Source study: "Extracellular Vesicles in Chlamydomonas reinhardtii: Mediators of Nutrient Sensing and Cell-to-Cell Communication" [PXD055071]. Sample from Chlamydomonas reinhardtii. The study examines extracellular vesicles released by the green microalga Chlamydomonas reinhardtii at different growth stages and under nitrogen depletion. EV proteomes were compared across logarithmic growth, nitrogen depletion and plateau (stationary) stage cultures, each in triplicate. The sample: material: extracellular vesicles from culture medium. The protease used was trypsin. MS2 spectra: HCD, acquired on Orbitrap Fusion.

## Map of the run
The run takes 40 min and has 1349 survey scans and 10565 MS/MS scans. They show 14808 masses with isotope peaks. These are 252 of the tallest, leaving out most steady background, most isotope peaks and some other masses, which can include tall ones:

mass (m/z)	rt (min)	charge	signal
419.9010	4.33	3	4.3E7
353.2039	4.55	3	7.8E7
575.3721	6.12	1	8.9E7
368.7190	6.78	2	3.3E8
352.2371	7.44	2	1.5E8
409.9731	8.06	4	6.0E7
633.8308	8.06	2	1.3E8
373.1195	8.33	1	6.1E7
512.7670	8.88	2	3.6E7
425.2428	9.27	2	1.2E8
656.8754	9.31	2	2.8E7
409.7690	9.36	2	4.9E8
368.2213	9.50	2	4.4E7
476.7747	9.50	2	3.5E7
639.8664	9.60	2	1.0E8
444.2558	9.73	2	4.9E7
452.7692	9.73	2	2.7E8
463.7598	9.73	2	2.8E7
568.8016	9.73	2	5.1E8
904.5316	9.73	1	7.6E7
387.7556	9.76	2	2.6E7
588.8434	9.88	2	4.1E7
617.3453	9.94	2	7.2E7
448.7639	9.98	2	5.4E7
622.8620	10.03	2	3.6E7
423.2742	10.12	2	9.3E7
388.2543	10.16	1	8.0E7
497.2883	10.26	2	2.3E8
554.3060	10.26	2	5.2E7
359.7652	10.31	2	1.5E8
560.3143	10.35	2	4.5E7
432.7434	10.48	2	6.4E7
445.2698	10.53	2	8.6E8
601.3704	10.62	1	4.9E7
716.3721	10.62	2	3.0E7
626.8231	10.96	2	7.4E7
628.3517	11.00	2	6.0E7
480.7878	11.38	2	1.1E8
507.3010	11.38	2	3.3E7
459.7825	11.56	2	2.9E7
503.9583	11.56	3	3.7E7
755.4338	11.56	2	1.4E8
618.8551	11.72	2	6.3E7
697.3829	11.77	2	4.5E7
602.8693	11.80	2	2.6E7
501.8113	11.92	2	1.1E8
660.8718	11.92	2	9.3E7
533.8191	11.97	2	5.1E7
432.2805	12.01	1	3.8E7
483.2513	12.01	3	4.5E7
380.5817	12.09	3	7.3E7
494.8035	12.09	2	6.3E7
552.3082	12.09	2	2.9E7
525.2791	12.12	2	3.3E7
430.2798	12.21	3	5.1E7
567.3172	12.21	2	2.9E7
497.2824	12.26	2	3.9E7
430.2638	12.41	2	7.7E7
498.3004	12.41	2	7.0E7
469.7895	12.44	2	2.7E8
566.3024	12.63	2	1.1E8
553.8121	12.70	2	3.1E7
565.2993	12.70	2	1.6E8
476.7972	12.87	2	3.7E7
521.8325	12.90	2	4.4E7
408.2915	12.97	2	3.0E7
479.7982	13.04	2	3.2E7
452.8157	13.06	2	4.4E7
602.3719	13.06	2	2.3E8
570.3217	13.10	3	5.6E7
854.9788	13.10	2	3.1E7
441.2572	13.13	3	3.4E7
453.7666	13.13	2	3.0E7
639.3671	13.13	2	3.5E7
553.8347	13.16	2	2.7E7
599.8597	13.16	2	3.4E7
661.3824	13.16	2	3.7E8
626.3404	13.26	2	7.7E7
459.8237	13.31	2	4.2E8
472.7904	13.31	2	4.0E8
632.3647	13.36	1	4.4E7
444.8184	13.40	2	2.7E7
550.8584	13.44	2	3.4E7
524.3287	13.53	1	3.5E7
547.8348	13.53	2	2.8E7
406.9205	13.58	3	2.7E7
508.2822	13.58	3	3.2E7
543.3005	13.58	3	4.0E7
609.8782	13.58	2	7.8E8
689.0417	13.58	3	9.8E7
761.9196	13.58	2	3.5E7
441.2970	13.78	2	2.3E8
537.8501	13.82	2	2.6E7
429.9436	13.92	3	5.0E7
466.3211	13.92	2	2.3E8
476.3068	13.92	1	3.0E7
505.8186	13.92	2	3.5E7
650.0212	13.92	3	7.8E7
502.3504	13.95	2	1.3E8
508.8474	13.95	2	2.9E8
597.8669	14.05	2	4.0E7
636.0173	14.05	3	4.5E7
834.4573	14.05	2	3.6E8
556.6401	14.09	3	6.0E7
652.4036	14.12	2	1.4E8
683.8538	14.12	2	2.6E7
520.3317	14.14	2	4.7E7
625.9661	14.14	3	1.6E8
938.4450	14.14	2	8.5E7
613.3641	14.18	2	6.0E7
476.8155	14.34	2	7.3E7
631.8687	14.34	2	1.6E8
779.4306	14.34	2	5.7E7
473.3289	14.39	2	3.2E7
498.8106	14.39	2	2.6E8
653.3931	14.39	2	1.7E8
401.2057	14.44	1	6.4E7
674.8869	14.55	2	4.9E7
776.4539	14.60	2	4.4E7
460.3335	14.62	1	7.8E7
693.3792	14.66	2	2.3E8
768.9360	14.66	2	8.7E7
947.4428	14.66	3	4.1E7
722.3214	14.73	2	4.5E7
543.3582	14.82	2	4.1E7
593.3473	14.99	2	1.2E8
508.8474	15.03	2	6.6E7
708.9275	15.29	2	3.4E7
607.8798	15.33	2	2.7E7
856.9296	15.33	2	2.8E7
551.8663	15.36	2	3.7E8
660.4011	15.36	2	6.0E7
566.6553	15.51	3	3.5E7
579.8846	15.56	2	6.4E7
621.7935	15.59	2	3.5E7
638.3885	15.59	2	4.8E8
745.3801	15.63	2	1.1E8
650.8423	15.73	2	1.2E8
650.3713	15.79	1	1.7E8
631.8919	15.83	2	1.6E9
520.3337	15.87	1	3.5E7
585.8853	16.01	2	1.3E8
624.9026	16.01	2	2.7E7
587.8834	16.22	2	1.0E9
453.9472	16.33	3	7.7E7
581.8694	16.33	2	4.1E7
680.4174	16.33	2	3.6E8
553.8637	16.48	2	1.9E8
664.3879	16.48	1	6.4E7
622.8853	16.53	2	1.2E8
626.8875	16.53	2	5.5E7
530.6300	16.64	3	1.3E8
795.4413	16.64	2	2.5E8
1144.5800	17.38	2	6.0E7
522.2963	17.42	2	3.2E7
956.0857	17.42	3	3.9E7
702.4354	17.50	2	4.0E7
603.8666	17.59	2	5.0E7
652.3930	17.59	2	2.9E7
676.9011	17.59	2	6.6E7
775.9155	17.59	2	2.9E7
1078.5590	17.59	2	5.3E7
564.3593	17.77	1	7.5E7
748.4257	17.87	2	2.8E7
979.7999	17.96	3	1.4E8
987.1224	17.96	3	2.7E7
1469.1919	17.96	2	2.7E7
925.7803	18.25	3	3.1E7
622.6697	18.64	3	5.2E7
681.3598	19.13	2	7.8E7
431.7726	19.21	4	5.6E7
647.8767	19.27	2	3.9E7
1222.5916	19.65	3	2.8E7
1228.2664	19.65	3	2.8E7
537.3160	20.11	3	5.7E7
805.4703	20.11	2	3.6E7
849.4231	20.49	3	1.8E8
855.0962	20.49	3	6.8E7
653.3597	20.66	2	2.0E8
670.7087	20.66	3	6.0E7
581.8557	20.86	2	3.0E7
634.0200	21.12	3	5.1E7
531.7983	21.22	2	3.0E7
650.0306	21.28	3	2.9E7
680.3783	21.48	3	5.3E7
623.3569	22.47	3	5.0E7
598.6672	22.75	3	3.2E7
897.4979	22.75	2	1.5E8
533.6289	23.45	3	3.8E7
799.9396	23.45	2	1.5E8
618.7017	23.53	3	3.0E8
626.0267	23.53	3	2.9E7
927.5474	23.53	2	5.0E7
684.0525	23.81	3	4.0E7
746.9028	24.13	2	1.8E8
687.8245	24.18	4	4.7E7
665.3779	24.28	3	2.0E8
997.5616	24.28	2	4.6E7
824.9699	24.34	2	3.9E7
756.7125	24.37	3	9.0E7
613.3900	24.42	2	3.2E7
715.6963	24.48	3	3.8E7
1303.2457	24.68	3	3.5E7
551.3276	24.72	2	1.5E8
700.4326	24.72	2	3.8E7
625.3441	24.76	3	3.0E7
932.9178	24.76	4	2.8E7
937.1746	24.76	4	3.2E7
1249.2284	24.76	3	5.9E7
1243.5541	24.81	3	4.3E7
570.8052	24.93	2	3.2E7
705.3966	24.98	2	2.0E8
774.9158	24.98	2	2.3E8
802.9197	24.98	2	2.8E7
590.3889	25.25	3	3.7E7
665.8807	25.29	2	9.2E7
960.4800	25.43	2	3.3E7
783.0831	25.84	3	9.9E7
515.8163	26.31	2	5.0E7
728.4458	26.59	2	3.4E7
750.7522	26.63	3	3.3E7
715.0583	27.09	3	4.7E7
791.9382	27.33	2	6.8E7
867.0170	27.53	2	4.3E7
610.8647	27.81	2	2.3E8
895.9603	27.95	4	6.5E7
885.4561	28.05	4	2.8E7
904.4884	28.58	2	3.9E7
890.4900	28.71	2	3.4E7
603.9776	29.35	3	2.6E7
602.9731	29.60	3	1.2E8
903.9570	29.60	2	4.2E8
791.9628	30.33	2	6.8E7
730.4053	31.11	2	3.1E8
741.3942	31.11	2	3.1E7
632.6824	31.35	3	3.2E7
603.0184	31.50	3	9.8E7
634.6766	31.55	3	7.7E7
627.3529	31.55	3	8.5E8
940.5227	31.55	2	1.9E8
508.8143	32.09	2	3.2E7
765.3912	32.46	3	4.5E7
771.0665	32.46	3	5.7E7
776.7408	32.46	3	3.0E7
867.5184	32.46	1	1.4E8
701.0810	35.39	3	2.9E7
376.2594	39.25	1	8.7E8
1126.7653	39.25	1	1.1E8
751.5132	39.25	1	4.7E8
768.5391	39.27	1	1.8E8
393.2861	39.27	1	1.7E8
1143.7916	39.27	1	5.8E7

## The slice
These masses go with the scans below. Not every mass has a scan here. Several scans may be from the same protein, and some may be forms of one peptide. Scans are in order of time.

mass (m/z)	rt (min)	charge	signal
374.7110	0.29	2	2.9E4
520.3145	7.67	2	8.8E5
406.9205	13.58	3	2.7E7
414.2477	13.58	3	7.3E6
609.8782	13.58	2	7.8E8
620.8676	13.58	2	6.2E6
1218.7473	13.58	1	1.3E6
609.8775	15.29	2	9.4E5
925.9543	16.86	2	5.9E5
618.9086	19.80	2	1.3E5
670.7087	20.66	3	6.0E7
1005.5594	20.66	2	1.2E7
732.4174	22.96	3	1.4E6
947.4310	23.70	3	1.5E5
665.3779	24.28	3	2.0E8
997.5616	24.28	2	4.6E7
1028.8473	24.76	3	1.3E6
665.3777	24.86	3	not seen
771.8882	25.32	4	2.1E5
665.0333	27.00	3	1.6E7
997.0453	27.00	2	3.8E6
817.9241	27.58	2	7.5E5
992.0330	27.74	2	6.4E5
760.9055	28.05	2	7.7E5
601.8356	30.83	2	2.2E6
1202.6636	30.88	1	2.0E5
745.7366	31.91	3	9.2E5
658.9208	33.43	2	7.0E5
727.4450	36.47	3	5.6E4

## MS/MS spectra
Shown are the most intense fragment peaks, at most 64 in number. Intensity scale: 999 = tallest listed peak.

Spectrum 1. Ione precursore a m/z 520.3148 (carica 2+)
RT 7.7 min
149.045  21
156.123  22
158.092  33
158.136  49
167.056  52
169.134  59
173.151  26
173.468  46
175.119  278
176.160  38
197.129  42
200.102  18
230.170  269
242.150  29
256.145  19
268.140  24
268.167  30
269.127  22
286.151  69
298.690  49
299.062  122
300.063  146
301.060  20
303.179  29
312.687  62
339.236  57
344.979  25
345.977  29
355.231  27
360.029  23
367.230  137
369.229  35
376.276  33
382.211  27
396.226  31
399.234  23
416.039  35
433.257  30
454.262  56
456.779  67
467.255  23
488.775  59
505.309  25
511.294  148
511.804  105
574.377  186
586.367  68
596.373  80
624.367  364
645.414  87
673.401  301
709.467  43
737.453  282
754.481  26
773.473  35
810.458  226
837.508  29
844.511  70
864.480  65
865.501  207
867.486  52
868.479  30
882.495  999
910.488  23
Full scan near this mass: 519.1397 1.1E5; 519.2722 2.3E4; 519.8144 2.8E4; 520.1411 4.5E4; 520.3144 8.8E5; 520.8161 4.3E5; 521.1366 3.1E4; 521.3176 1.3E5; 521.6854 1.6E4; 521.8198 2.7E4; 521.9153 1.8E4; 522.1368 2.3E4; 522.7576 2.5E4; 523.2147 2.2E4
Peptide matches: {"[TMT6plex]-HSGLLQR": "80%", "none of these": "20%"}
Fragment matches:
ion	m/z
y1-NH3	158.092
y1	175.119
cleaved tag	230.170
y2-NH3	286.151
y2	303.179
b4 2+	312.687
a1	339.236
b1	367.230
b5 2+	369.229
y3-NH3	399.234
b6 2+	433.257
b2	454.262
precursor-NH3 2+	511.804
y5	586.367
a4	596.373
b4	624.367
y6	673.401
b5	737.453

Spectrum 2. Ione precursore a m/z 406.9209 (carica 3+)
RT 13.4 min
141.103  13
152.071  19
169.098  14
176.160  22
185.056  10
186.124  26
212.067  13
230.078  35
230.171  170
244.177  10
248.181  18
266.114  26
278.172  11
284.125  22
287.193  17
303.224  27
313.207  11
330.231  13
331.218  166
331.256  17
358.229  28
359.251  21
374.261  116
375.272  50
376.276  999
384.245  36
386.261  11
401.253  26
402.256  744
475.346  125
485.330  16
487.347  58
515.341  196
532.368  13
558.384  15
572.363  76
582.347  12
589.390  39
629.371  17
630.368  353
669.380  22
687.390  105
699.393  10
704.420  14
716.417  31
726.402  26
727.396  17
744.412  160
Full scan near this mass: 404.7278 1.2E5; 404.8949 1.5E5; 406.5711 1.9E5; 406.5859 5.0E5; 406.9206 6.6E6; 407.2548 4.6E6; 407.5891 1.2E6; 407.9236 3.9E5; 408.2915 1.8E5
Peptide matches: {"[TMT6plex]-TAIDNVK[TMT6plex]": "99%"}
Fragment matches:
ion	m/z
internal-DN	230.078
cleaved tag	230.171
a1	303.224
b1	331.218
y1-NH3	359.251
a2	374.261
y1	376.276
b2-H2O	384.245
b2	402.256
y2	475.346
a3	487.347
b3	515.341
y3-NH3	572.363
y3	589.390
b4	630.368
y4-NH3	687.390
y4	704.420
a5	716.417
b5-H2O	726.402
b5	744.412

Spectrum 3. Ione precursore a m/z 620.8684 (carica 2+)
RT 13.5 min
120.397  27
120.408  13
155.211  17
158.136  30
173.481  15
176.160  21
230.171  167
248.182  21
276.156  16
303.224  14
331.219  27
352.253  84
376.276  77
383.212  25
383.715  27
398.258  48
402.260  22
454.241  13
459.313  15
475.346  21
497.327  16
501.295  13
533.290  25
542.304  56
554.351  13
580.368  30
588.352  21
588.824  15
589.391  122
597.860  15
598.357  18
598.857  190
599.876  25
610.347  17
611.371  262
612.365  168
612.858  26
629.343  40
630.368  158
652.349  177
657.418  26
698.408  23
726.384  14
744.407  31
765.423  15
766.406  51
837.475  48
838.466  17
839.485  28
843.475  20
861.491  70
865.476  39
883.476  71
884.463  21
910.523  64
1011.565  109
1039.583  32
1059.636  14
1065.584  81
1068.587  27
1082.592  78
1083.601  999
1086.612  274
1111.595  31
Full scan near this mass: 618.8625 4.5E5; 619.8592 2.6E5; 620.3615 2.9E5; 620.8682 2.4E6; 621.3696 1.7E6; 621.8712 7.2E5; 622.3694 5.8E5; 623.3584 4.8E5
Compared with scan 2, this peptide measures about 21.98 Da heavier. Shared peaks include that scan's b1, b2, y1, y2 and y3. Shifted by that mass: scan 2's b4 to 652.349, b5 to 766.406, y4 to 726.384.
Peptide matches: {"[TMT6plex]-TAIDNVK[TMT6plex], carrying a sodium ion in place of a proton (+21.982 Da) at an undetermined site": "90%"}
Fragment matches:
ion	m/z
cleaved tag	230.171
a1	303.224
b1	331.219
y1	376.276
b2	402.260
y2	475.346
b3-H2O	497.327
y3	589.391
precursor-NH3 2+	612.365
b4	652.349
y4	726.384
b5	766.406
y5	839.485
b6	865.476
y6	910.523

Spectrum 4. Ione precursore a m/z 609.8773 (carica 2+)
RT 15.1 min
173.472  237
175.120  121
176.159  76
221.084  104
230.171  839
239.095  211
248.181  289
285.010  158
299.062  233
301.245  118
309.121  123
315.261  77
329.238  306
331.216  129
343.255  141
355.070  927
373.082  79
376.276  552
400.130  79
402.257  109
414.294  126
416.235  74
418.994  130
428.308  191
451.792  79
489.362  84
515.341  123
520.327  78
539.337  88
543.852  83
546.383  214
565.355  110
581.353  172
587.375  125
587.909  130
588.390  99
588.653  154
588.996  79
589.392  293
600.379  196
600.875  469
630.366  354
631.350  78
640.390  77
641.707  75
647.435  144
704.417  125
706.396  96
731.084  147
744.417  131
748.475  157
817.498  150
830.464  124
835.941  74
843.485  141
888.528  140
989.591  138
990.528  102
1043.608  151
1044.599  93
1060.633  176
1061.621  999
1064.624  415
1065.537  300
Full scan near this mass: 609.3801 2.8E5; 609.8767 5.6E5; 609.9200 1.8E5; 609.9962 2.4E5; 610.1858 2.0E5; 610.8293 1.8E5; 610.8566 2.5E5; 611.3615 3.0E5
Same neutral mass as scan 2, in a different charge state, but 2 min later. Shared peaks include scan 2's b1, b2, b3, b4, b5, y1, y3 and y4.
Peptide matches: {"[TMT6plex]-TAIDNVK[TMT6plex]": "98%"}
Fragment matches:
ion	m/z
cleaved tag	230.171
b1	331.216
y1	376.276
b2	402.257
b3	515.341
y3	589.392
precursor-H2O 2+	600.875
b4	630.366
y4	704.417
b5	744.417
y5	817.498
b6	843.485
y6	888.528

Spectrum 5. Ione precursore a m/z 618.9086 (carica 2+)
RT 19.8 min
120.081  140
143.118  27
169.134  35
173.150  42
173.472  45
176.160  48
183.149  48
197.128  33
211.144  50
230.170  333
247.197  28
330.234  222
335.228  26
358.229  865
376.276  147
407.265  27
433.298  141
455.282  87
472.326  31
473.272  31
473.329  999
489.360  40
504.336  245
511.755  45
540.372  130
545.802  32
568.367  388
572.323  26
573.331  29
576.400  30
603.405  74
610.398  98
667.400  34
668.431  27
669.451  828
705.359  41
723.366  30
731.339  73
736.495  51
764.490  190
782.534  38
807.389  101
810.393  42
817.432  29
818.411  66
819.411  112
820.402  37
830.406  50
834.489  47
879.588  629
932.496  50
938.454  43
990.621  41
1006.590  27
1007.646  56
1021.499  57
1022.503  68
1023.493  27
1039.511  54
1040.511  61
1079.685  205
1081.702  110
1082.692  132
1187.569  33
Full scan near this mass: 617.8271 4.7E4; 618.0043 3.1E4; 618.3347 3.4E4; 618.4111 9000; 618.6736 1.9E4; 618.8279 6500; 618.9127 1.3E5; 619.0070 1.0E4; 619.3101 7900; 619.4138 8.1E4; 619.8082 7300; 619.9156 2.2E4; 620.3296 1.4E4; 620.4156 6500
Peptide matches: {"[TMT6plex]-QPIPVPK[TMT6plex]": "45%", "none of these": "55%"}
Fragment matches:
ion	m/z
internal-PV-CO	169.134
internal-PI-CO	183.149
internal-PV	197.128
internal-PI	211.144
cleaved tag	230.170
a1	330.234
y4 2+	335.228
b1	358.229
y1	376.276
internal-PIPV	407.265
b2	455.282
y2	473.329
a3	540.372
b3	568.367
precursor-NH3 2+	610.398
y4	669.451
a5	736.495
b5	764.490
y5	782.534
y6	879.588

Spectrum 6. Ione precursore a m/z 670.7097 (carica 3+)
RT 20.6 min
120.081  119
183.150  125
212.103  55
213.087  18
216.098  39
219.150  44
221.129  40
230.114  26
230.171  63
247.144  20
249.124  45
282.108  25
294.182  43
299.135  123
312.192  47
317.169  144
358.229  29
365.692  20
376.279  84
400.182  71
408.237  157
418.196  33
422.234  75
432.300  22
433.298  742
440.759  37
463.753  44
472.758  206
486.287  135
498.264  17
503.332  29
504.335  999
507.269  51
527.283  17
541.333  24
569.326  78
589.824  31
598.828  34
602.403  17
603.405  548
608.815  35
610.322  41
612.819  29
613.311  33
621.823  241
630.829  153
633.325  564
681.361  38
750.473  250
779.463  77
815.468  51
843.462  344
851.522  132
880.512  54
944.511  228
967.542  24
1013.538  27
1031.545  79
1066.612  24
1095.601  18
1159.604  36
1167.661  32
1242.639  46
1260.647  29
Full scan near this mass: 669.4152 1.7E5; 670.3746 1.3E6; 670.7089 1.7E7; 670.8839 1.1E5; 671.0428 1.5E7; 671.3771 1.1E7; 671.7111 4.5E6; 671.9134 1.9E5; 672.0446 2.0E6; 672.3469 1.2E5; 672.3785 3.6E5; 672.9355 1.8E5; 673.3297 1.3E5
Peptide matches: {"[TMT6plex]-QQM[Oxidation]PITSQTFVAGK[TMT6plex]": "99%"}
Fragment matches:
ion	m/z
imm F	120.081
internal-QT-H2O	212.103
internal-SQ	216.098
internal-FV-CO	219.150
internal-TF-CO	221.129
internal-QT	230.114
cleaved tag	230.171
internal-FV	247.144
internal-TF	249.124
internal-PIT-H2O	294.182
internal-PIT	312.192
b1	358.229
y1	376.279
internal-TSQT	418.196
y2	433.298
b2	486.287
y3	504.335
internal-PITSQ	527.283
b3-CH4SO	569.326
y4	603.405
b3	633.325
y5	750.473
b5-CH4SO	779.463
a5	815.468
b5	843.462
y6	851.522
b6-CH4SO	880.512
b6	944.511
b7-CH4SO	967.542
b7-H2O	1013.538
b7	1031.545
y8	1066.612
b8-CH4SO	1095.601
b8	1159.604
y9	1167.661
b9-H2O	1242.639
b9	1260.647

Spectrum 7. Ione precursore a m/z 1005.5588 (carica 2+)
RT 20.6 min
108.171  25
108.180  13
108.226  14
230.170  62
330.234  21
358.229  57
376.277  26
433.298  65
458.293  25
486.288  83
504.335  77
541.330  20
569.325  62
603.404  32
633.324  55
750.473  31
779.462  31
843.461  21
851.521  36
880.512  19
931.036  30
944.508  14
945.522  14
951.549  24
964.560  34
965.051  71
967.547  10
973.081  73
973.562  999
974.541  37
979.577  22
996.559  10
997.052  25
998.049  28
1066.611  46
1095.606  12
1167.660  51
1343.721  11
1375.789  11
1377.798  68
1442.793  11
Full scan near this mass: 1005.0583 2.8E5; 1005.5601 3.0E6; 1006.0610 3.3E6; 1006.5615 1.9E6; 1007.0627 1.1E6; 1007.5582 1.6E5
Same neutral mass as scan 6, in a different charge state and at about the same time. The peaks in common include scan 6's y1, y2, y3, y4, y5, y6, y8 and y9.
Peptide matches: {"[TMT6plex]-QQM[Oxidation]PITSQTFVAGK[TMT6plex]": "99%"}
Fragment matches:
ion	m/z
cleaved tag	230.170
a1	330.234
b1	358.229
y1	376.277
y2	433.298
a2	458.293
b2	486.288
y3	504.335
b3-CH4SO	569.325
y4	603.404
b3	633.324
y5	750.473
b5-CH4SO	779.462
b5	843.461
y6	851.521
b6-CH4SO	880.512
b6	944.508
b7-CH4SO	967.547
precursor-CH4SO 2+	973.562
y7	979.577
precursor-H2O 2+	996.559
precursor-NH3 2+	997.052
y8	1066.611
b8-CH4SO	1095.606
y9	1167.660
b10-CH4SO	1343.721
y11	1377.798
b11-CH4SO	1442.793

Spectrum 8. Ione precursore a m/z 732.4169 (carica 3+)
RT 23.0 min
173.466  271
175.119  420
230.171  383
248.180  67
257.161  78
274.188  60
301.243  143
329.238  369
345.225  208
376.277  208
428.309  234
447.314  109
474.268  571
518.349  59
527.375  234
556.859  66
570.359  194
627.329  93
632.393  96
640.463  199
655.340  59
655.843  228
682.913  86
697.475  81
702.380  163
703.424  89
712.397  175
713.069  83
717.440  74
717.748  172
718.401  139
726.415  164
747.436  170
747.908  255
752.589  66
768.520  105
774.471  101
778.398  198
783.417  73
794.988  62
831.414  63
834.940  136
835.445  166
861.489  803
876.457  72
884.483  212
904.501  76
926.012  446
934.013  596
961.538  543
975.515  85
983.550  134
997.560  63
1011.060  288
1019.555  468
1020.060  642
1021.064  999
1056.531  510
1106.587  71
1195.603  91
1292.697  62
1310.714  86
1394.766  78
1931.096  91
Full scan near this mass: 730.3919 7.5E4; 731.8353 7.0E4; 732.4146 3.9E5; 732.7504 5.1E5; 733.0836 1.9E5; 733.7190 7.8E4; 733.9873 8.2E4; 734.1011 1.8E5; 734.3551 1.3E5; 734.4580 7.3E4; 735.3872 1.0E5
Peptide matches: {"[TMT6plex]-VVVLGATNRPQELDEAVR": "99%"}
Fragment matches:
ion	m/z
y1	175.119
cleaved tag	230.171
y2-NH3	257.161
y2	274.188
a1	301.243
b1	329.238
y3	345.225
b2	428.309
y4	474.268
b3	527.375
b9 2+	570.359
b4	640.463
y11-NH3 2+	655.340
b11 2+	682.913
b5	697.475
y6	702.380
precursor-H2O 3+	726.415
b12 2+	747.436
b6	768.520
y14 2+	778.398
b13-H2O 2+	794.988
y7	831.414
y15 2+	834.940
y15 2+ iso1	835.445
b14 2+	861.489
y16 2+	884.483
b15 2+	926.012
y17 2+	934.013
b16 2+	961.538
b17 2+	1011.060
y9	1056.531
y10-NH3	1195.603

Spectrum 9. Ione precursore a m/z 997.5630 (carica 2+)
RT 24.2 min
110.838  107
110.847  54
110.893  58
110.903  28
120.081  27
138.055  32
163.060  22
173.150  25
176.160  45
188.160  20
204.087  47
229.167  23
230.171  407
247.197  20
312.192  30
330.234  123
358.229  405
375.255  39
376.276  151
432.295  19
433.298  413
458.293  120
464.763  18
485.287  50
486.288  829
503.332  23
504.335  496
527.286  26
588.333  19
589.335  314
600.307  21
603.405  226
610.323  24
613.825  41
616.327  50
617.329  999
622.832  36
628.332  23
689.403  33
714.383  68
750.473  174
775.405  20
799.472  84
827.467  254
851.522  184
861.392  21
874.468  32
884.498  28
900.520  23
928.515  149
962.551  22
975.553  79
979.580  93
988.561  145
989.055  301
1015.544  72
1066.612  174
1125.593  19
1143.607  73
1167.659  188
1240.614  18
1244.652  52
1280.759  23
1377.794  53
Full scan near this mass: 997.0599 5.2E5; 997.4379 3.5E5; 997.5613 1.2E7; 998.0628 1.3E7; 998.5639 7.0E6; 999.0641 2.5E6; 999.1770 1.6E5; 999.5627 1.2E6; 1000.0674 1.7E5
Compared with scan 7, the neutral mass is about 15.99 Da lighter. Shared peaks include scan 7's y3, y4, y5, y6, y7, y8, y9 and y11. Shifted by that mass: that scan's b3 to 617.329, b5 to 827.467, b6 to 928.515.
Peptide matches: {"[TMT6plex]-QQMPITSQTFVAGK[TMT6plex]": "99%"}
Fragment matches:
ion	m/z
imm F	120.081
cleaved tag	230.171
internal-PIT	312.192
a1	330.234
b1	358.229
y1	376.276
y2	433.298
a2	458.293
b2	486.288
y3	504.335
internal-PITSQ	527.286
a3	589.335
b3-NH3	600.307
y4	603.405
b3	617.329
internal-PITSQT	628.332
y11 2+	689.403
b4	714.383
y5	750.473
a5	799.472
b5	827.467
y6	851.522
a6	900.520
b6	928.515
y7-NH3	962.551
y7	979.580
precursor-H2O 2+	988.561
precursor-NH3 2+	989.055
b7	1015.544
y8	1066.612
b8-H2O	1125.593
b8	1143.607
y9	1167.659
b9	1244.652
y11	1377.794

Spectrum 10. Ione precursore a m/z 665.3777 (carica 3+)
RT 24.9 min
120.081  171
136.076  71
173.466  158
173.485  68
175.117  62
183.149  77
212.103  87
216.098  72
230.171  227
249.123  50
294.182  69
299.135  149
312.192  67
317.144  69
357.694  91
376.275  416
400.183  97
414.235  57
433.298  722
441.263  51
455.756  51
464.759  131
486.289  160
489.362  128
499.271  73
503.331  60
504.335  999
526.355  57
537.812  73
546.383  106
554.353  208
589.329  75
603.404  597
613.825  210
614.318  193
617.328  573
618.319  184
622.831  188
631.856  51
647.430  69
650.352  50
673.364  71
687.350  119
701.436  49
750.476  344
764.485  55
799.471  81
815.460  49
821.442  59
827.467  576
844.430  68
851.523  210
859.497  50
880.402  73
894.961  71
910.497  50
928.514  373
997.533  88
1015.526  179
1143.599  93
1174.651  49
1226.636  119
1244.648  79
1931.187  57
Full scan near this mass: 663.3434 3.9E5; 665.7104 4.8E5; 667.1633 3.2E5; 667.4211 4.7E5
Same neutral mass as scan 9, at another charge. Recurring here: that scan's b8, b9, y1, y2, y3, y4, y5 and y6.
Peptide matches: {"[TMT6plex]-QQMPITSQTFVAGK[TMT6plex]": "99%"}
Fragment matches:
ion	m/z
imm F	120.081
internal-SQ	216.098
cleaved tag	230.171
internal-TF	249.123
internal-PIT-H2O	294.182
internal-TSQ-H2O	299.135
internal-PIT	312.192
internal-TSQ	317.144
y1	376.275
y2	433.298
b2	486.289
y3	504.335
a3	589.329
y4	603.404
b3	617.328
y5	750.476
a5	799.471
b5	827.467
y6	851.523
b6-H2O	910.497
b6	928.514
b7-H2O	997.533
b8	1143.599
b9-H2O	1226.636
b9	1244.648

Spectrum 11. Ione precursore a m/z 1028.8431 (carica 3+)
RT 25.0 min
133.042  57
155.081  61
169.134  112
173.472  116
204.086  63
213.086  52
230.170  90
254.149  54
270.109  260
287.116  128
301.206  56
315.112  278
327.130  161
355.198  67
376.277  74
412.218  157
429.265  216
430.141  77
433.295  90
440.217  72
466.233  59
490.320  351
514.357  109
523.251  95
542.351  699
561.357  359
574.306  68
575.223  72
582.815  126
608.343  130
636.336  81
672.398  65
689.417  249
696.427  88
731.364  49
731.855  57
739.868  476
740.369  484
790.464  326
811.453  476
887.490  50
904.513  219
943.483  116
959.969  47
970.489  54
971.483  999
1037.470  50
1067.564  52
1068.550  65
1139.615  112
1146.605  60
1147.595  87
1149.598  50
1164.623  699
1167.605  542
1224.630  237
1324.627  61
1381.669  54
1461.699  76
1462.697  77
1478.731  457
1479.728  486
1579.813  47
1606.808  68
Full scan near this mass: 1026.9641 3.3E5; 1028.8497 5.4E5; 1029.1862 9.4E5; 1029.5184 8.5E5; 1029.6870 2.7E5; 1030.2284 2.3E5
Peptide matches: {"[TMT6plex]-AQLPGN[Deamidated]C[Carbamidomethyl]PVGPDGLPGC[Carbamidomethyl]PYNTQAGGK[TMT6plex]": "90%"}
Fragment matches:
ion	m/z
imm C(cam)	133.042
internal-PG	155.081
internal-PD	213.086
cleaved tag	230.170
internal-PVG	254.149
internal-PGN[Deamidated]	270.109
b1	301.206
internal-PGC[Carbamidomethyl]	315.112
internal-GPDG	327.130
y1	376.277
b2	429.265
internal-PGN[Deamidated]C[Carbamidomethyl]	430.141
y2	433.295
internal-PVGPD	466.233
y3	490.320
a3	514.357
internal-PVGPDG	523.251
b3	542.351
y4	561.357
y9-NH3 2+	574.306
y9 2+	582.815
y5	689.417
b5	696.427
y12 2+	739.868
y12 2+ iso1	740.369
y6	790.464
b6	811.453
y7-NH3	887.490
y7	904.513
a7	943.483
b7	971.483
y8	1067.564
a9	1139.615
y9-H2O	1146.605
y9-NH3	1147.595
b9-H2O	1149.598
y9	1164.623
b9	1167.605
b10	1224.630
y11	1381.669
y12-NH3	1461.699
y12-NH3 iso1	1462.697
y12	1478.731
y12 iso1	1479.728
b14	1606.808

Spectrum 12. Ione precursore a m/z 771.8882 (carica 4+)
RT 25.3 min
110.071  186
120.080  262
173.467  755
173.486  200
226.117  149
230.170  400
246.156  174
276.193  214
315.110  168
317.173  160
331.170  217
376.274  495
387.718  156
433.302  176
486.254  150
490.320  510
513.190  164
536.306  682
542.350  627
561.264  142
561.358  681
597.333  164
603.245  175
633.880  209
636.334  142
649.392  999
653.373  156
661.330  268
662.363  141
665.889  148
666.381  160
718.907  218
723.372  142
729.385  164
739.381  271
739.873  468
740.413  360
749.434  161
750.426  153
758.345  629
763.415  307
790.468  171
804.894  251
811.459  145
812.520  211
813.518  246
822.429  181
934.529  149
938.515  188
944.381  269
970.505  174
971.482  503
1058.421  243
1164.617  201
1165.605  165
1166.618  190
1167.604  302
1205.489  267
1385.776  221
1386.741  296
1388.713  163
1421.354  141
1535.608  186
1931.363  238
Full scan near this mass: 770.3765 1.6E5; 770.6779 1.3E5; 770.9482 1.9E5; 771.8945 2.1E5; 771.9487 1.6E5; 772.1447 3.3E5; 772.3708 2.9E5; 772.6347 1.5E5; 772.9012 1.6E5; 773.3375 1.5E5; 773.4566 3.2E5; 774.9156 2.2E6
Same neutral mass as scan 11, at another charge and at about the same time. Recurring here: that scan's b9, y1, y2, y3, y4, y6, y9 and y12 2+.
Peptide matches: {"[TMT6plex]-AQLPGN[Deamidated]C[Carbamidomethyl]PVGPDGLPGC[Carbamidomethyl]PYNTQAGGK[TMT6plex]": "85%", "none of these": "15%"}
Fragment matches:
ion	m/z
cleaved tag	230.170
y1	376.274
y2	433.302
y3	490.320
b3	542.350
y4	561.358
y12 2+	739.873
y6	790.468
b6	811.459
b7	971.482
y9	1164.617
b9	1167.604

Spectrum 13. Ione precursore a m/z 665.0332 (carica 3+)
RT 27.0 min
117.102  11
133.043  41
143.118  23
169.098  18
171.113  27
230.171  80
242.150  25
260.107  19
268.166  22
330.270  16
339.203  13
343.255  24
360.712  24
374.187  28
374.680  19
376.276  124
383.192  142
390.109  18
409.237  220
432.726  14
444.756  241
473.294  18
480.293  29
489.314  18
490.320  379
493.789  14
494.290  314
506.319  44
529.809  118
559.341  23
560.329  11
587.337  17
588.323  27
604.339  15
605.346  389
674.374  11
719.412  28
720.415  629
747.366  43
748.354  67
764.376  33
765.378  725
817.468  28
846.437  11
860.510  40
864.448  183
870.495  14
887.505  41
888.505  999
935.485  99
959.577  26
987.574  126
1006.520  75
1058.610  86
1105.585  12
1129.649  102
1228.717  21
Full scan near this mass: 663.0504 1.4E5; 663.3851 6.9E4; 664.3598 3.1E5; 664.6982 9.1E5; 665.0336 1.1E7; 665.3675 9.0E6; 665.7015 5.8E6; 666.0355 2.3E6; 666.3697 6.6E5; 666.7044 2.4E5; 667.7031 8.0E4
Peptide matches: {"[TMT6plex]-LYVDPAVAAVC[Carbamidomethyl]N[Deamidated]NK[TMT6plex]": "99%"}
Fragment matches:
ion	m/z
imm C(cam)	133.043
internal-AV-CO	143.118
internal-PA	169.098
internal-AV	171.113
cleaved tag	230.171
internal-AVA	242.150
internal-VC[Carbamidomethyl]	260.107
internal-PAV	268.166
internal-PAVA	339.203
b1	343.255
y4-NH3 2+	374.680
y1	376.276
y4 2+	383.192
internal-C[Carbamidomethyl]N[Deamidated]N	390.109
y5 2+	432.726
y2-NH3	473.294
y2	490.320
b2	506.319
y3-H2O	587.337
y3-NH3	588.323
y3	605.346
b4	720.415
y4-H2O	747.366
y4-NH3	748.354
y4	765.378
b5	817.468
a6	860.510
y5	864.448
b6-H2O	870.495
b6	888.505
y6	935.485
a7	959.577
b7	987.574
y7	1006.520
b8	1058.610
y8	1105.585
b9	1129.649
b10	1228.717

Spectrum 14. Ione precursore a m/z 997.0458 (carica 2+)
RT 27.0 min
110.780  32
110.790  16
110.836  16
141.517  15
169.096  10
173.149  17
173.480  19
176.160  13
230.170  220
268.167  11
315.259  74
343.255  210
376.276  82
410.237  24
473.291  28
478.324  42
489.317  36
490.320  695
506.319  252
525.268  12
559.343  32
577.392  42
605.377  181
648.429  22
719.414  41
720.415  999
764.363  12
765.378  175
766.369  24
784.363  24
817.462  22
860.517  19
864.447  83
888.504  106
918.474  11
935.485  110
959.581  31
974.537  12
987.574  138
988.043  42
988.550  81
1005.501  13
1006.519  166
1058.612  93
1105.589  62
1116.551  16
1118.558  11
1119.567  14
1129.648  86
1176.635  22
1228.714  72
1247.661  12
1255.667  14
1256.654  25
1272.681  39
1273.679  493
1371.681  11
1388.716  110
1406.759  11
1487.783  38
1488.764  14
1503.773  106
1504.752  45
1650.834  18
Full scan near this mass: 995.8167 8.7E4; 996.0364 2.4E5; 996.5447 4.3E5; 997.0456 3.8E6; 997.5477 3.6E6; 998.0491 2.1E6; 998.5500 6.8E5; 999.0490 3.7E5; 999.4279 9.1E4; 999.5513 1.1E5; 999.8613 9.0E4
Same neutral mass as scan 13, in a different charge state and at about the same time. Recurring here: scan 13's b10, y1, y2, y4, y5, y6, y7 and y8.
Peptide matches: {"[TMT6plex]-LYVDPAVAAVC[Carbamidomethyl]N[Deamidated]NK[TMT6plex]": "99%"}
Fragment matches:
ion	m/z
internal-PA	169.096
cleaved tag	230.170
internal-PAV	268.167
a1	315.259
b1	343.255
y1	376.276
y2-NH3	473.291
a2	478.324
y2	490.320
b2	506.319
a3	577.392
b4	720.415
y4	765.378
b5	817.462
y5	864.447
b6	888.504
y6	935.485
a7	959.581
b7	987.574
precursor-H2O 2+	988.043
precursor-H2O 2+ iso1	988.550
y7	1006.519
b8	1058.612
y8	1105.589
b9	1129.648
y9	1176.635
b10	1228.714
y10-NH3	1256.654
y10	1273.679
y11-NH3	1371.681
y11	1388.716
y12	1487.783
b12	1503.773
y13	1650.834

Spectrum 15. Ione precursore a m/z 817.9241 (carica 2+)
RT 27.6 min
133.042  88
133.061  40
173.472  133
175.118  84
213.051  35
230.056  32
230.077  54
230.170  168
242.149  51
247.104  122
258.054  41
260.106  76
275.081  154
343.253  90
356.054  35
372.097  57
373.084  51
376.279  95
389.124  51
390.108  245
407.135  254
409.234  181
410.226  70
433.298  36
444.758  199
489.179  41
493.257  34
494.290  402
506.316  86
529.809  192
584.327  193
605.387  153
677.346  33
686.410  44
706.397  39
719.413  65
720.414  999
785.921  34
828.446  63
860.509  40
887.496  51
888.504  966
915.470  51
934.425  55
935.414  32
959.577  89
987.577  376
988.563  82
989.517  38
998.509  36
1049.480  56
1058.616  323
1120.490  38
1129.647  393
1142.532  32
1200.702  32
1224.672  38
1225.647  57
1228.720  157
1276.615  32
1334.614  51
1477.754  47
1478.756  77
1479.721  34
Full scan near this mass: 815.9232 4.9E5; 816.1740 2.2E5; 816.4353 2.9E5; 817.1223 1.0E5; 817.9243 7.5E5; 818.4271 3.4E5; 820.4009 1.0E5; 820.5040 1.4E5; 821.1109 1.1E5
Compared with scan 14, this peptide measures about 358.24 Da lighter. Shared peaks include scan 14's b1, b2, b4, b6, b7, b8, b9 and b10. Moved by the same mass: scan 14's y4 to 407.135 (y3 here).
Peptide matches: {"[TMT6plex]-LYVDPAVAAVC[Carbamidomethyl]NN": "99%"}
Fragment matches:
ion	m/z
imm C(cam)	133.042
y1	133.061
y2-NH3	230.077
cleaved tag	230.170
internal-AVA	242.149
y2	247.104
internal-VC[Carbamidomethyl]	260.106
internal-C[Carbamidomethyl]N	275.081
b1	343.253
y3-H2O	389.124
y3-NH3	390.108
y3	407.135
y4-NH3	489.179
b2	506.316
b3	605.387
b4	720.414
a6	860.509
b6	888.504
a7	959.577
b7	987.577
b8	1058.616
b9	1129.647
b10	1228.720

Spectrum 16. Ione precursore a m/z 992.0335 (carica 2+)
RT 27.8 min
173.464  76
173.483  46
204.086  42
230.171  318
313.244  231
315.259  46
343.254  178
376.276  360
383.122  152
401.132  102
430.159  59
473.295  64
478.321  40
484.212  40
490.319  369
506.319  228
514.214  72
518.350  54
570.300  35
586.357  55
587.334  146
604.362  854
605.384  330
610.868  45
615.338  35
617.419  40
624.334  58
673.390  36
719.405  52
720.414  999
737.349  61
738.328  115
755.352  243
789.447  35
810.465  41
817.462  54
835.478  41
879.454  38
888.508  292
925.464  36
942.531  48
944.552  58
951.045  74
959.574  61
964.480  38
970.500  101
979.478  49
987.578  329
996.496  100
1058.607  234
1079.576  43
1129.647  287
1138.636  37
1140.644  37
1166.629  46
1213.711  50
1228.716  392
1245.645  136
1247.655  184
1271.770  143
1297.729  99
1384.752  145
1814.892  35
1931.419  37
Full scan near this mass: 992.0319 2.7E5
Against scan 14, the neutral mass is about 10.02 Da lighter. The peaks in common include scan 14's b5, b6, b7, b8, b9, b10, y1 and y2. Moved by the same mass: scan 14's y4 to 755.352, y6 to 925.464, y7 to 996.496.
Peptide matches: {"[TMT6plex]-LYVDPAVAAVC[Trioxidation]NNK[TMT6plex]": "90%"}
Fragment matches:
ion	m/z
cleaved tag	230.171
a1	315.259
b1	343.254
y1	376.276
y2-NH3	473.295
a2	478.321
y2	490.319
b2	506.319
y3-NH3	587.334
y3	604.362
b3	605.384
b4	720.414
y4-H2O	737.349
y4-NH3	738.328
y4	755.352
b5	817.462
b6	888.508
y6	925.464
a7	959.574
y7-NH3	979.478
b7	987.578
y7	996.496
b8	1058.607
b9	1129.647
b10	1228.716

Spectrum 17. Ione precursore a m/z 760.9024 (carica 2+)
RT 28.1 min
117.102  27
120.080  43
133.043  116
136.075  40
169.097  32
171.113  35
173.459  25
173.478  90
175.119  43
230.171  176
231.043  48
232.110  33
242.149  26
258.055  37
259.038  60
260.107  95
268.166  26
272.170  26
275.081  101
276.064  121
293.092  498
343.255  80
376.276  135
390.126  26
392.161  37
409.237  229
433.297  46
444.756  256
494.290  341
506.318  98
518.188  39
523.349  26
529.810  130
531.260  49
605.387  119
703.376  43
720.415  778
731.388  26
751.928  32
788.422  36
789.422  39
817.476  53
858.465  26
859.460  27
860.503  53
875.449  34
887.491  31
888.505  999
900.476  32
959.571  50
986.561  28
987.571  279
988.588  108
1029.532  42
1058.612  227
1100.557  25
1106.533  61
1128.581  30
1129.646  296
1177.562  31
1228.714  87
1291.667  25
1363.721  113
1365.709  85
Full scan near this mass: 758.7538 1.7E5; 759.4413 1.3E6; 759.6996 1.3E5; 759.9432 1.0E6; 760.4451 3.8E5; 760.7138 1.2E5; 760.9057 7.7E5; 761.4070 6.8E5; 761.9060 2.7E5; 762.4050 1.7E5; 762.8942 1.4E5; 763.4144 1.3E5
Relative to scan 15, the neutral mass is about 114.04 Da lighter. The peaks in common include scan 15's b2, b3, b4, b6, b7, b8, b9 and b10. Moved by the same mass: scan 15's y3 to 293.092 (y2 here).
Peptide matches: {"[TMT6plex]-LYVDPAVAAVC[Carbamidomethyl]N": "99%"}
Fragment matches:
ion	m/z
imm C(cam)	133.043
imm Y	136.075
internal-PA	169.097
internal-AV	171.113
cleaved tag	230.171
internal-VC[Carbamidomethyl]-CO	232.110
internal-AVA	242.149
internal-VC[Carbamidomethyl]	260.107
internal-PAV	268.166
y2-H2O	275.081
y2-NH3	276.064
y2	293.092
b1	343.255
y3	392.161
b2	506.318
b3	605.387
b4	720.415
b6	888.505
b7	987.571
b8	1058.612
b9	1129.646
b10	1228.714

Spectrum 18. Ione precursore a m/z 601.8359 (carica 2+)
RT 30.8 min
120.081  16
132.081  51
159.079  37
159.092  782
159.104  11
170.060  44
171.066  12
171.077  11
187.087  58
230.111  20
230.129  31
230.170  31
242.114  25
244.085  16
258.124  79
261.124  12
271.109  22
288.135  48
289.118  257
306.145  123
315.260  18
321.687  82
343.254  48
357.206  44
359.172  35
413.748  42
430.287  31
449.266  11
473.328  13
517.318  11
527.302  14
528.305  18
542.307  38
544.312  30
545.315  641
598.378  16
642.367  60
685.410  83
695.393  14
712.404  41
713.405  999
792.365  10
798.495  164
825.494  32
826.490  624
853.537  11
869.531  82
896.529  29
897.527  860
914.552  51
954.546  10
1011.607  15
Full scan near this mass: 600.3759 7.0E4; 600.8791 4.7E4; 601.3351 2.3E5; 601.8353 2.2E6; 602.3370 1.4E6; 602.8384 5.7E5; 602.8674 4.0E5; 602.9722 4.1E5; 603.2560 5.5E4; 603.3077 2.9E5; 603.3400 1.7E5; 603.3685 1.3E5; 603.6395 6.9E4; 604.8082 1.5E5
Peptide matches: {"[TMT6plex]-LSDPALAWT": "99%"}
Fragment matches:
ion	m/z
imm W	159.092
internal-AW-CO	230.129
cleaved tag	230.170
internal-AW	258.124
y2-H2O	288.135
y2	306.145
a1	315.260
b1	343.254
y3-H2O	359.172
b2	430.287
a3	517.318
b3-H2O	527.302
b3	545.315
b4	642.367
a5	685.410
b5-H2O	695.393
b5	713.405
a6	798.495
b6	826.490
a7	869.531
b7	897.527

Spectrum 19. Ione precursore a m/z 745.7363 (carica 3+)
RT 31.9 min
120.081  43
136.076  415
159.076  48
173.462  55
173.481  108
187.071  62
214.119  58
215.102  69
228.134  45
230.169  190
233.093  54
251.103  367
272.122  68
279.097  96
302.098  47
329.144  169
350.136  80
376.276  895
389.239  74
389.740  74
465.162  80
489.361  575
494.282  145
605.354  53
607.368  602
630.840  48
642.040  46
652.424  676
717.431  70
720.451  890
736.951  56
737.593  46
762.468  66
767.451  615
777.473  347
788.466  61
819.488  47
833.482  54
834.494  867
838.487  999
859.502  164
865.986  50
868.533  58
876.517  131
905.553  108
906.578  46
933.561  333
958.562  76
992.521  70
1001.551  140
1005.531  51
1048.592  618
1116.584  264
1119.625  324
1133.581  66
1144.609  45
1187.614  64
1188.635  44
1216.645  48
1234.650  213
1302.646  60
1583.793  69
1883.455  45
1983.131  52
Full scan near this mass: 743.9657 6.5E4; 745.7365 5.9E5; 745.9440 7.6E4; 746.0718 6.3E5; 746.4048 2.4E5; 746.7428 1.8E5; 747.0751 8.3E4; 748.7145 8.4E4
Peptide matches: {"[TMT6plex]-TYLIGGVDAN[Deamidated]YADYIK[TMT6plex]": "99%"}
Fragment matches:
ion	m/z
imm Y	136.076
internal-DA-CO	159.076
internal-DA	187.071
internal-GGV	214.119
internal-VD	215.102
internal-IGG	228.134
cleaved tag	230.169
internal-N[Deamidated]Y-CO	251.103
internal-GVD	272.122
internal-N[Deamidated]Y	279.097
internal-DAN[Deamidated]	302.098
internal-GGVD	329.144
internal-AN[Deamidated]Y	350.136
y1	376.276
internal-DAN[Deamidated]Y	465.162
y2	489.361
b2	494.282
b3	607.368
y3	652.424
b4	720.451
y4	767.451
b5	777.473
b6	834.494
y5	838.487
b7	933.561
y6	1001.551
b8	1048.592
y7	1116.584
b9	1119.625
y8	1187.614
b10-H2O	1216.645
b10	1234.650
y9	1302.646
b13	1583.793

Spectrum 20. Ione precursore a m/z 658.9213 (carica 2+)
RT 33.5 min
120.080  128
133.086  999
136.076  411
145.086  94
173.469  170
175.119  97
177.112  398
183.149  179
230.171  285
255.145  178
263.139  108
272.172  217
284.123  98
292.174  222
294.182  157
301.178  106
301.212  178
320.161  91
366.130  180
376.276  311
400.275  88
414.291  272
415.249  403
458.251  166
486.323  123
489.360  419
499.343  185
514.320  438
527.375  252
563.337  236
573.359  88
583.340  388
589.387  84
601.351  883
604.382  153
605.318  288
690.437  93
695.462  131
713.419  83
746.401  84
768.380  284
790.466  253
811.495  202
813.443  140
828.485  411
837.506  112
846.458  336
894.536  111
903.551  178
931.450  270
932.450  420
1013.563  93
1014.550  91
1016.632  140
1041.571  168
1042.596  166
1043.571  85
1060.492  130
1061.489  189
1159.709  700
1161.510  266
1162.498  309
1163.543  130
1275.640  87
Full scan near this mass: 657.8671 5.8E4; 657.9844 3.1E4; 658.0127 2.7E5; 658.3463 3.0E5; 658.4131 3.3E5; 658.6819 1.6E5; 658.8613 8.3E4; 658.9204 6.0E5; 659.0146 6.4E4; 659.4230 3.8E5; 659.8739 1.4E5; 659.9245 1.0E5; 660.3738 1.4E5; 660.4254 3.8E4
Peptide matches: {"[TMT6plex]-ALLWDLK[TMT6plex]": "99%"}
Fragment matches:
ion	m/z
cleaved tag	230.171
y1	376.276
b2	414.291
y2	489.360
b3	527.375
y3	604.382
y4	790.466
b5	828.485
y5	903.551
y6	1016.632

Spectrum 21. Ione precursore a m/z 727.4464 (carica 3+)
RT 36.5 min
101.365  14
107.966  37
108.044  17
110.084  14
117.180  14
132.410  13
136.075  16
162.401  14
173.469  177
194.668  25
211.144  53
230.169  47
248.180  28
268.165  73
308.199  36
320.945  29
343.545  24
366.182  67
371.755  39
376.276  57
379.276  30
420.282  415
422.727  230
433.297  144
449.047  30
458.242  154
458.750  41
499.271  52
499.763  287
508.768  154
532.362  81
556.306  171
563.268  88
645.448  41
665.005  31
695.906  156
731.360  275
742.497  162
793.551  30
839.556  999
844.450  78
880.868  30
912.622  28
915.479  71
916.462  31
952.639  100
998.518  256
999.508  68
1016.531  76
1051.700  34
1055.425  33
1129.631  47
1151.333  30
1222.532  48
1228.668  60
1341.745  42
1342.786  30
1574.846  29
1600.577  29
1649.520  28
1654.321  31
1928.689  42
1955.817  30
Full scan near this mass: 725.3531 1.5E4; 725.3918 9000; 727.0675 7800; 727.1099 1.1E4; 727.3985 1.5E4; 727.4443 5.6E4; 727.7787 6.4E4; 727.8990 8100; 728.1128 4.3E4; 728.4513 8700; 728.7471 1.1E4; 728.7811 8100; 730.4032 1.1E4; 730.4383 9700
Peptide matches: {"[TMT6plex]-M[Oxidation]ADPALATIVLPPLVGK[TMT6plex]": "99%"}
Fragment matches:
ion	m/z
internal-LP	211.144
cleaved tag	230.169
internal-LPP	308.199
y5 2+	371.755
y1	376.276
y6 2+	420.282
y2	433.297
b3-CH4SO	499.271
y3	532.362
b3	563.268
y4	645.448
b5	731.360
y5	742.497
y6	839.556
b6	844.450
b7	915.479
y7	952.639
b8-H2O	998.518
b8	1016.531
y8	1051.700
b10	1228.668

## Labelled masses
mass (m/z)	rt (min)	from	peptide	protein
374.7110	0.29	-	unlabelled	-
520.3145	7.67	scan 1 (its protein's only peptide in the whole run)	[TMT6plex]-HSGLLQR (uncertain)	rps18, if the peptide is right (rests on one peptide)
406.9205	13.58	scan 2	[TMT6plex]-TAIDNVK[TMT6plex]	FAS1 domain-containing protein (A0A2K3DDA0)
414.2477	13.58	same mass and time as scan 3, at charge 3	[TMT6plex]-TAIDNVK[TMT6plex] with a sodium ion in place of a proton (+21.982 Da) (unlocalised)	FAS1 domain-containing protein (A0A2K3DDA0)
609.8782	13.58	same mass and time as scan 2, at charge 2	[TMT6plex]-TAIDNVK[TMT6plex]	FAS1 domain-containing protein (A0A2K3DDA0)
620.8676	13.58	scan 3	[TMT6plex]-TAIDNVK[TMT6plex], carrying a sodium ion in place of a proton (+21.982 Da) at an undetermined site	FAS1 domain-containing protein (A0A2K3DDA0)
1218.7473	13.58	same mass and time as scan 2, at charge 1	[TMT6plex]-TAIDNVK[TMT6plex]	FAS1 domain-containing protein (A0A2K3DDA0)
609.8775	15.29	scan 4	[TMT6plex]-TAIDNVK[TMT6plex]	FAS1 domain-containing protein (A0A2K3DDA0)
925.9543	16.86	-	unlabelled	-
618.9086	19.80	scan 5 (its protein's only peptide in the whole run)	[TMT6plex]-QPIPVPK[TMT6plex] (only a guess)	Uncharacterized protein (A8HT91), if the peptide is right (rests on one peptide)
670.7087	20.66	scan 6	[TMT6plex]-QQM[Oxidation]PITSQTFVAGK[TMT6plex]	FAS1 domain-containing protein (A0A2K3DDA0)
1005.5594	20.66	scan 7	[TMT6plex]-QQM[Oxidation]PITSQTFVAGK[TMT6plex]	FAS1 domain-containing protein (A0A2K3DDA0)
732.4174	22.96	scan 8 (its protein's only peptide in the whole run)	[TMT6plex]-VVVLGATNRPQELDEAVR	microtubule-severing ATPase (A0A2K3CST1) (rests on one peptide)
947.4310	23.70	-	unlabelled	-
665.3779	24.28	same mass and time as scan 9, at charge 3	[TMT6plex]-QQMPITSQTFVAGK[TMT6plex]	FAS1 domain-containing protein (A0A2K3DDA0)
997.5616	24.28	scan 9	[TMT6plex]-QQMPITSQTFVAGK[TMT6plex]	FAS1 domain-containing protein (A0A2K3DDA0)
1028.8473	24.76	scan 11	[TMT6plex]-AQLPGN[Deamidated]C[Carbamidomethyl]PVGPDGLPGC[Carbamidomethyl]PYNTQAGGK[TMT6plex]	FAS1 domain-containing protein (A0A2K3DDA0)
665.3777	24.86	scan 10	[TMT6plex]-QQMPITSQTFVAGK[TMT6plex]	FAS1 domain-containing protein (A0A2K3DDA0)
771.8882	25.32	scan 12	[TMT6plex]-AQLPGN[Deamidated]C[Carbamidomethyl]PVGPDGLPGC[Carbamidomethyl]PYNTQAGGK[TMT6plex]	FAS1 domain-containing protein (A0A2K3DDA0)
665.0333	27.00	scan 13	[TMT6plex]-LYVDPAVAAVC[Carbamidomethyl]N[Deamidated]NK[TMT6plex]	Pherophorin-C3 protein (Q3HTK4)
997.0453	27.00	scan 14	[TMT6plex]-LYVDPAVAAVC[Carbamidomethyl]N[Deamidated]NK[TMT6plex]	Pherophorin-C3 protein (Q3HTK4)
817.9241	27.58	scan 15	[TMT6plex]-LYVDPAVAAVC[Carbamidomethyl]NN	Pherophorin-C3 protein (Q3HTK4)
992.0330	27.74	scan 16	[TMT6plex]-LYVDPAVAAVC[Trioxidation]NNK[TMT6plex]	Pherophorin-C3 protein (Q3HTK4)
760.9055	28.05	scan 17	[TMT6plex]-LYVDPAVAAVC[Carbamidomethyl]N	Pherophorin-C3 protein (Q3HTK4)
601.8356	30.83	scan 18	[TMT6plex]-LSDPALAWT	FAS1 domain-containing protein (A0A2K3DDA0)
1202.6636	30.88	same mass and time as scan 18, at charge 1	[TMT6plex]-LSDPALAWT	FAS1 domain-containing protein (A0A2K3DDA0)
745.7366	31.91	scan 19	[TMT6plex]-TYLIGGVDAN[Deamidated]YADYIK[TMT6plex]	FAS1 domain-containing protein (A0A2K3DDA0)
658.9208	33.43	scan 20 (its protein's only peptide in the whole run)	[TMT6plex]-ALLWDLK[TMT6plex]	Hydroxyproline-rich glycoprotein (A0A2K3E166) (rests on one peptide)
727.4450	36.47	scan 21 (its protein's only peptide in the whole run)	[TMT6plex]-M[Oxidation]ADPALATIVLPPLVGK[TMT6plex]	Importin N-terminal domain-containing protein (A0A2K3D415) (rests on one peptide)

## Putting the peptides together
- Scans 2, 3, 4, 6, 7, 9, 10, 11, 12, 18 and 19: 5 peptides of FAS1 domain-containing protein (CHLRE_09g394200v5, A0A2K3DDA0). These scans cover residues 125-150, 170-185, 342-348, 353-361 and 1212-1225 of its 1496 residues.
- Scans 13, 14, 15, 16 and 17: 3 peptides of Pherophorin-C3 protein (CHLRE_06g278162v5, Q3HTK4). These scans cover residues 317-330 of its 443 residues.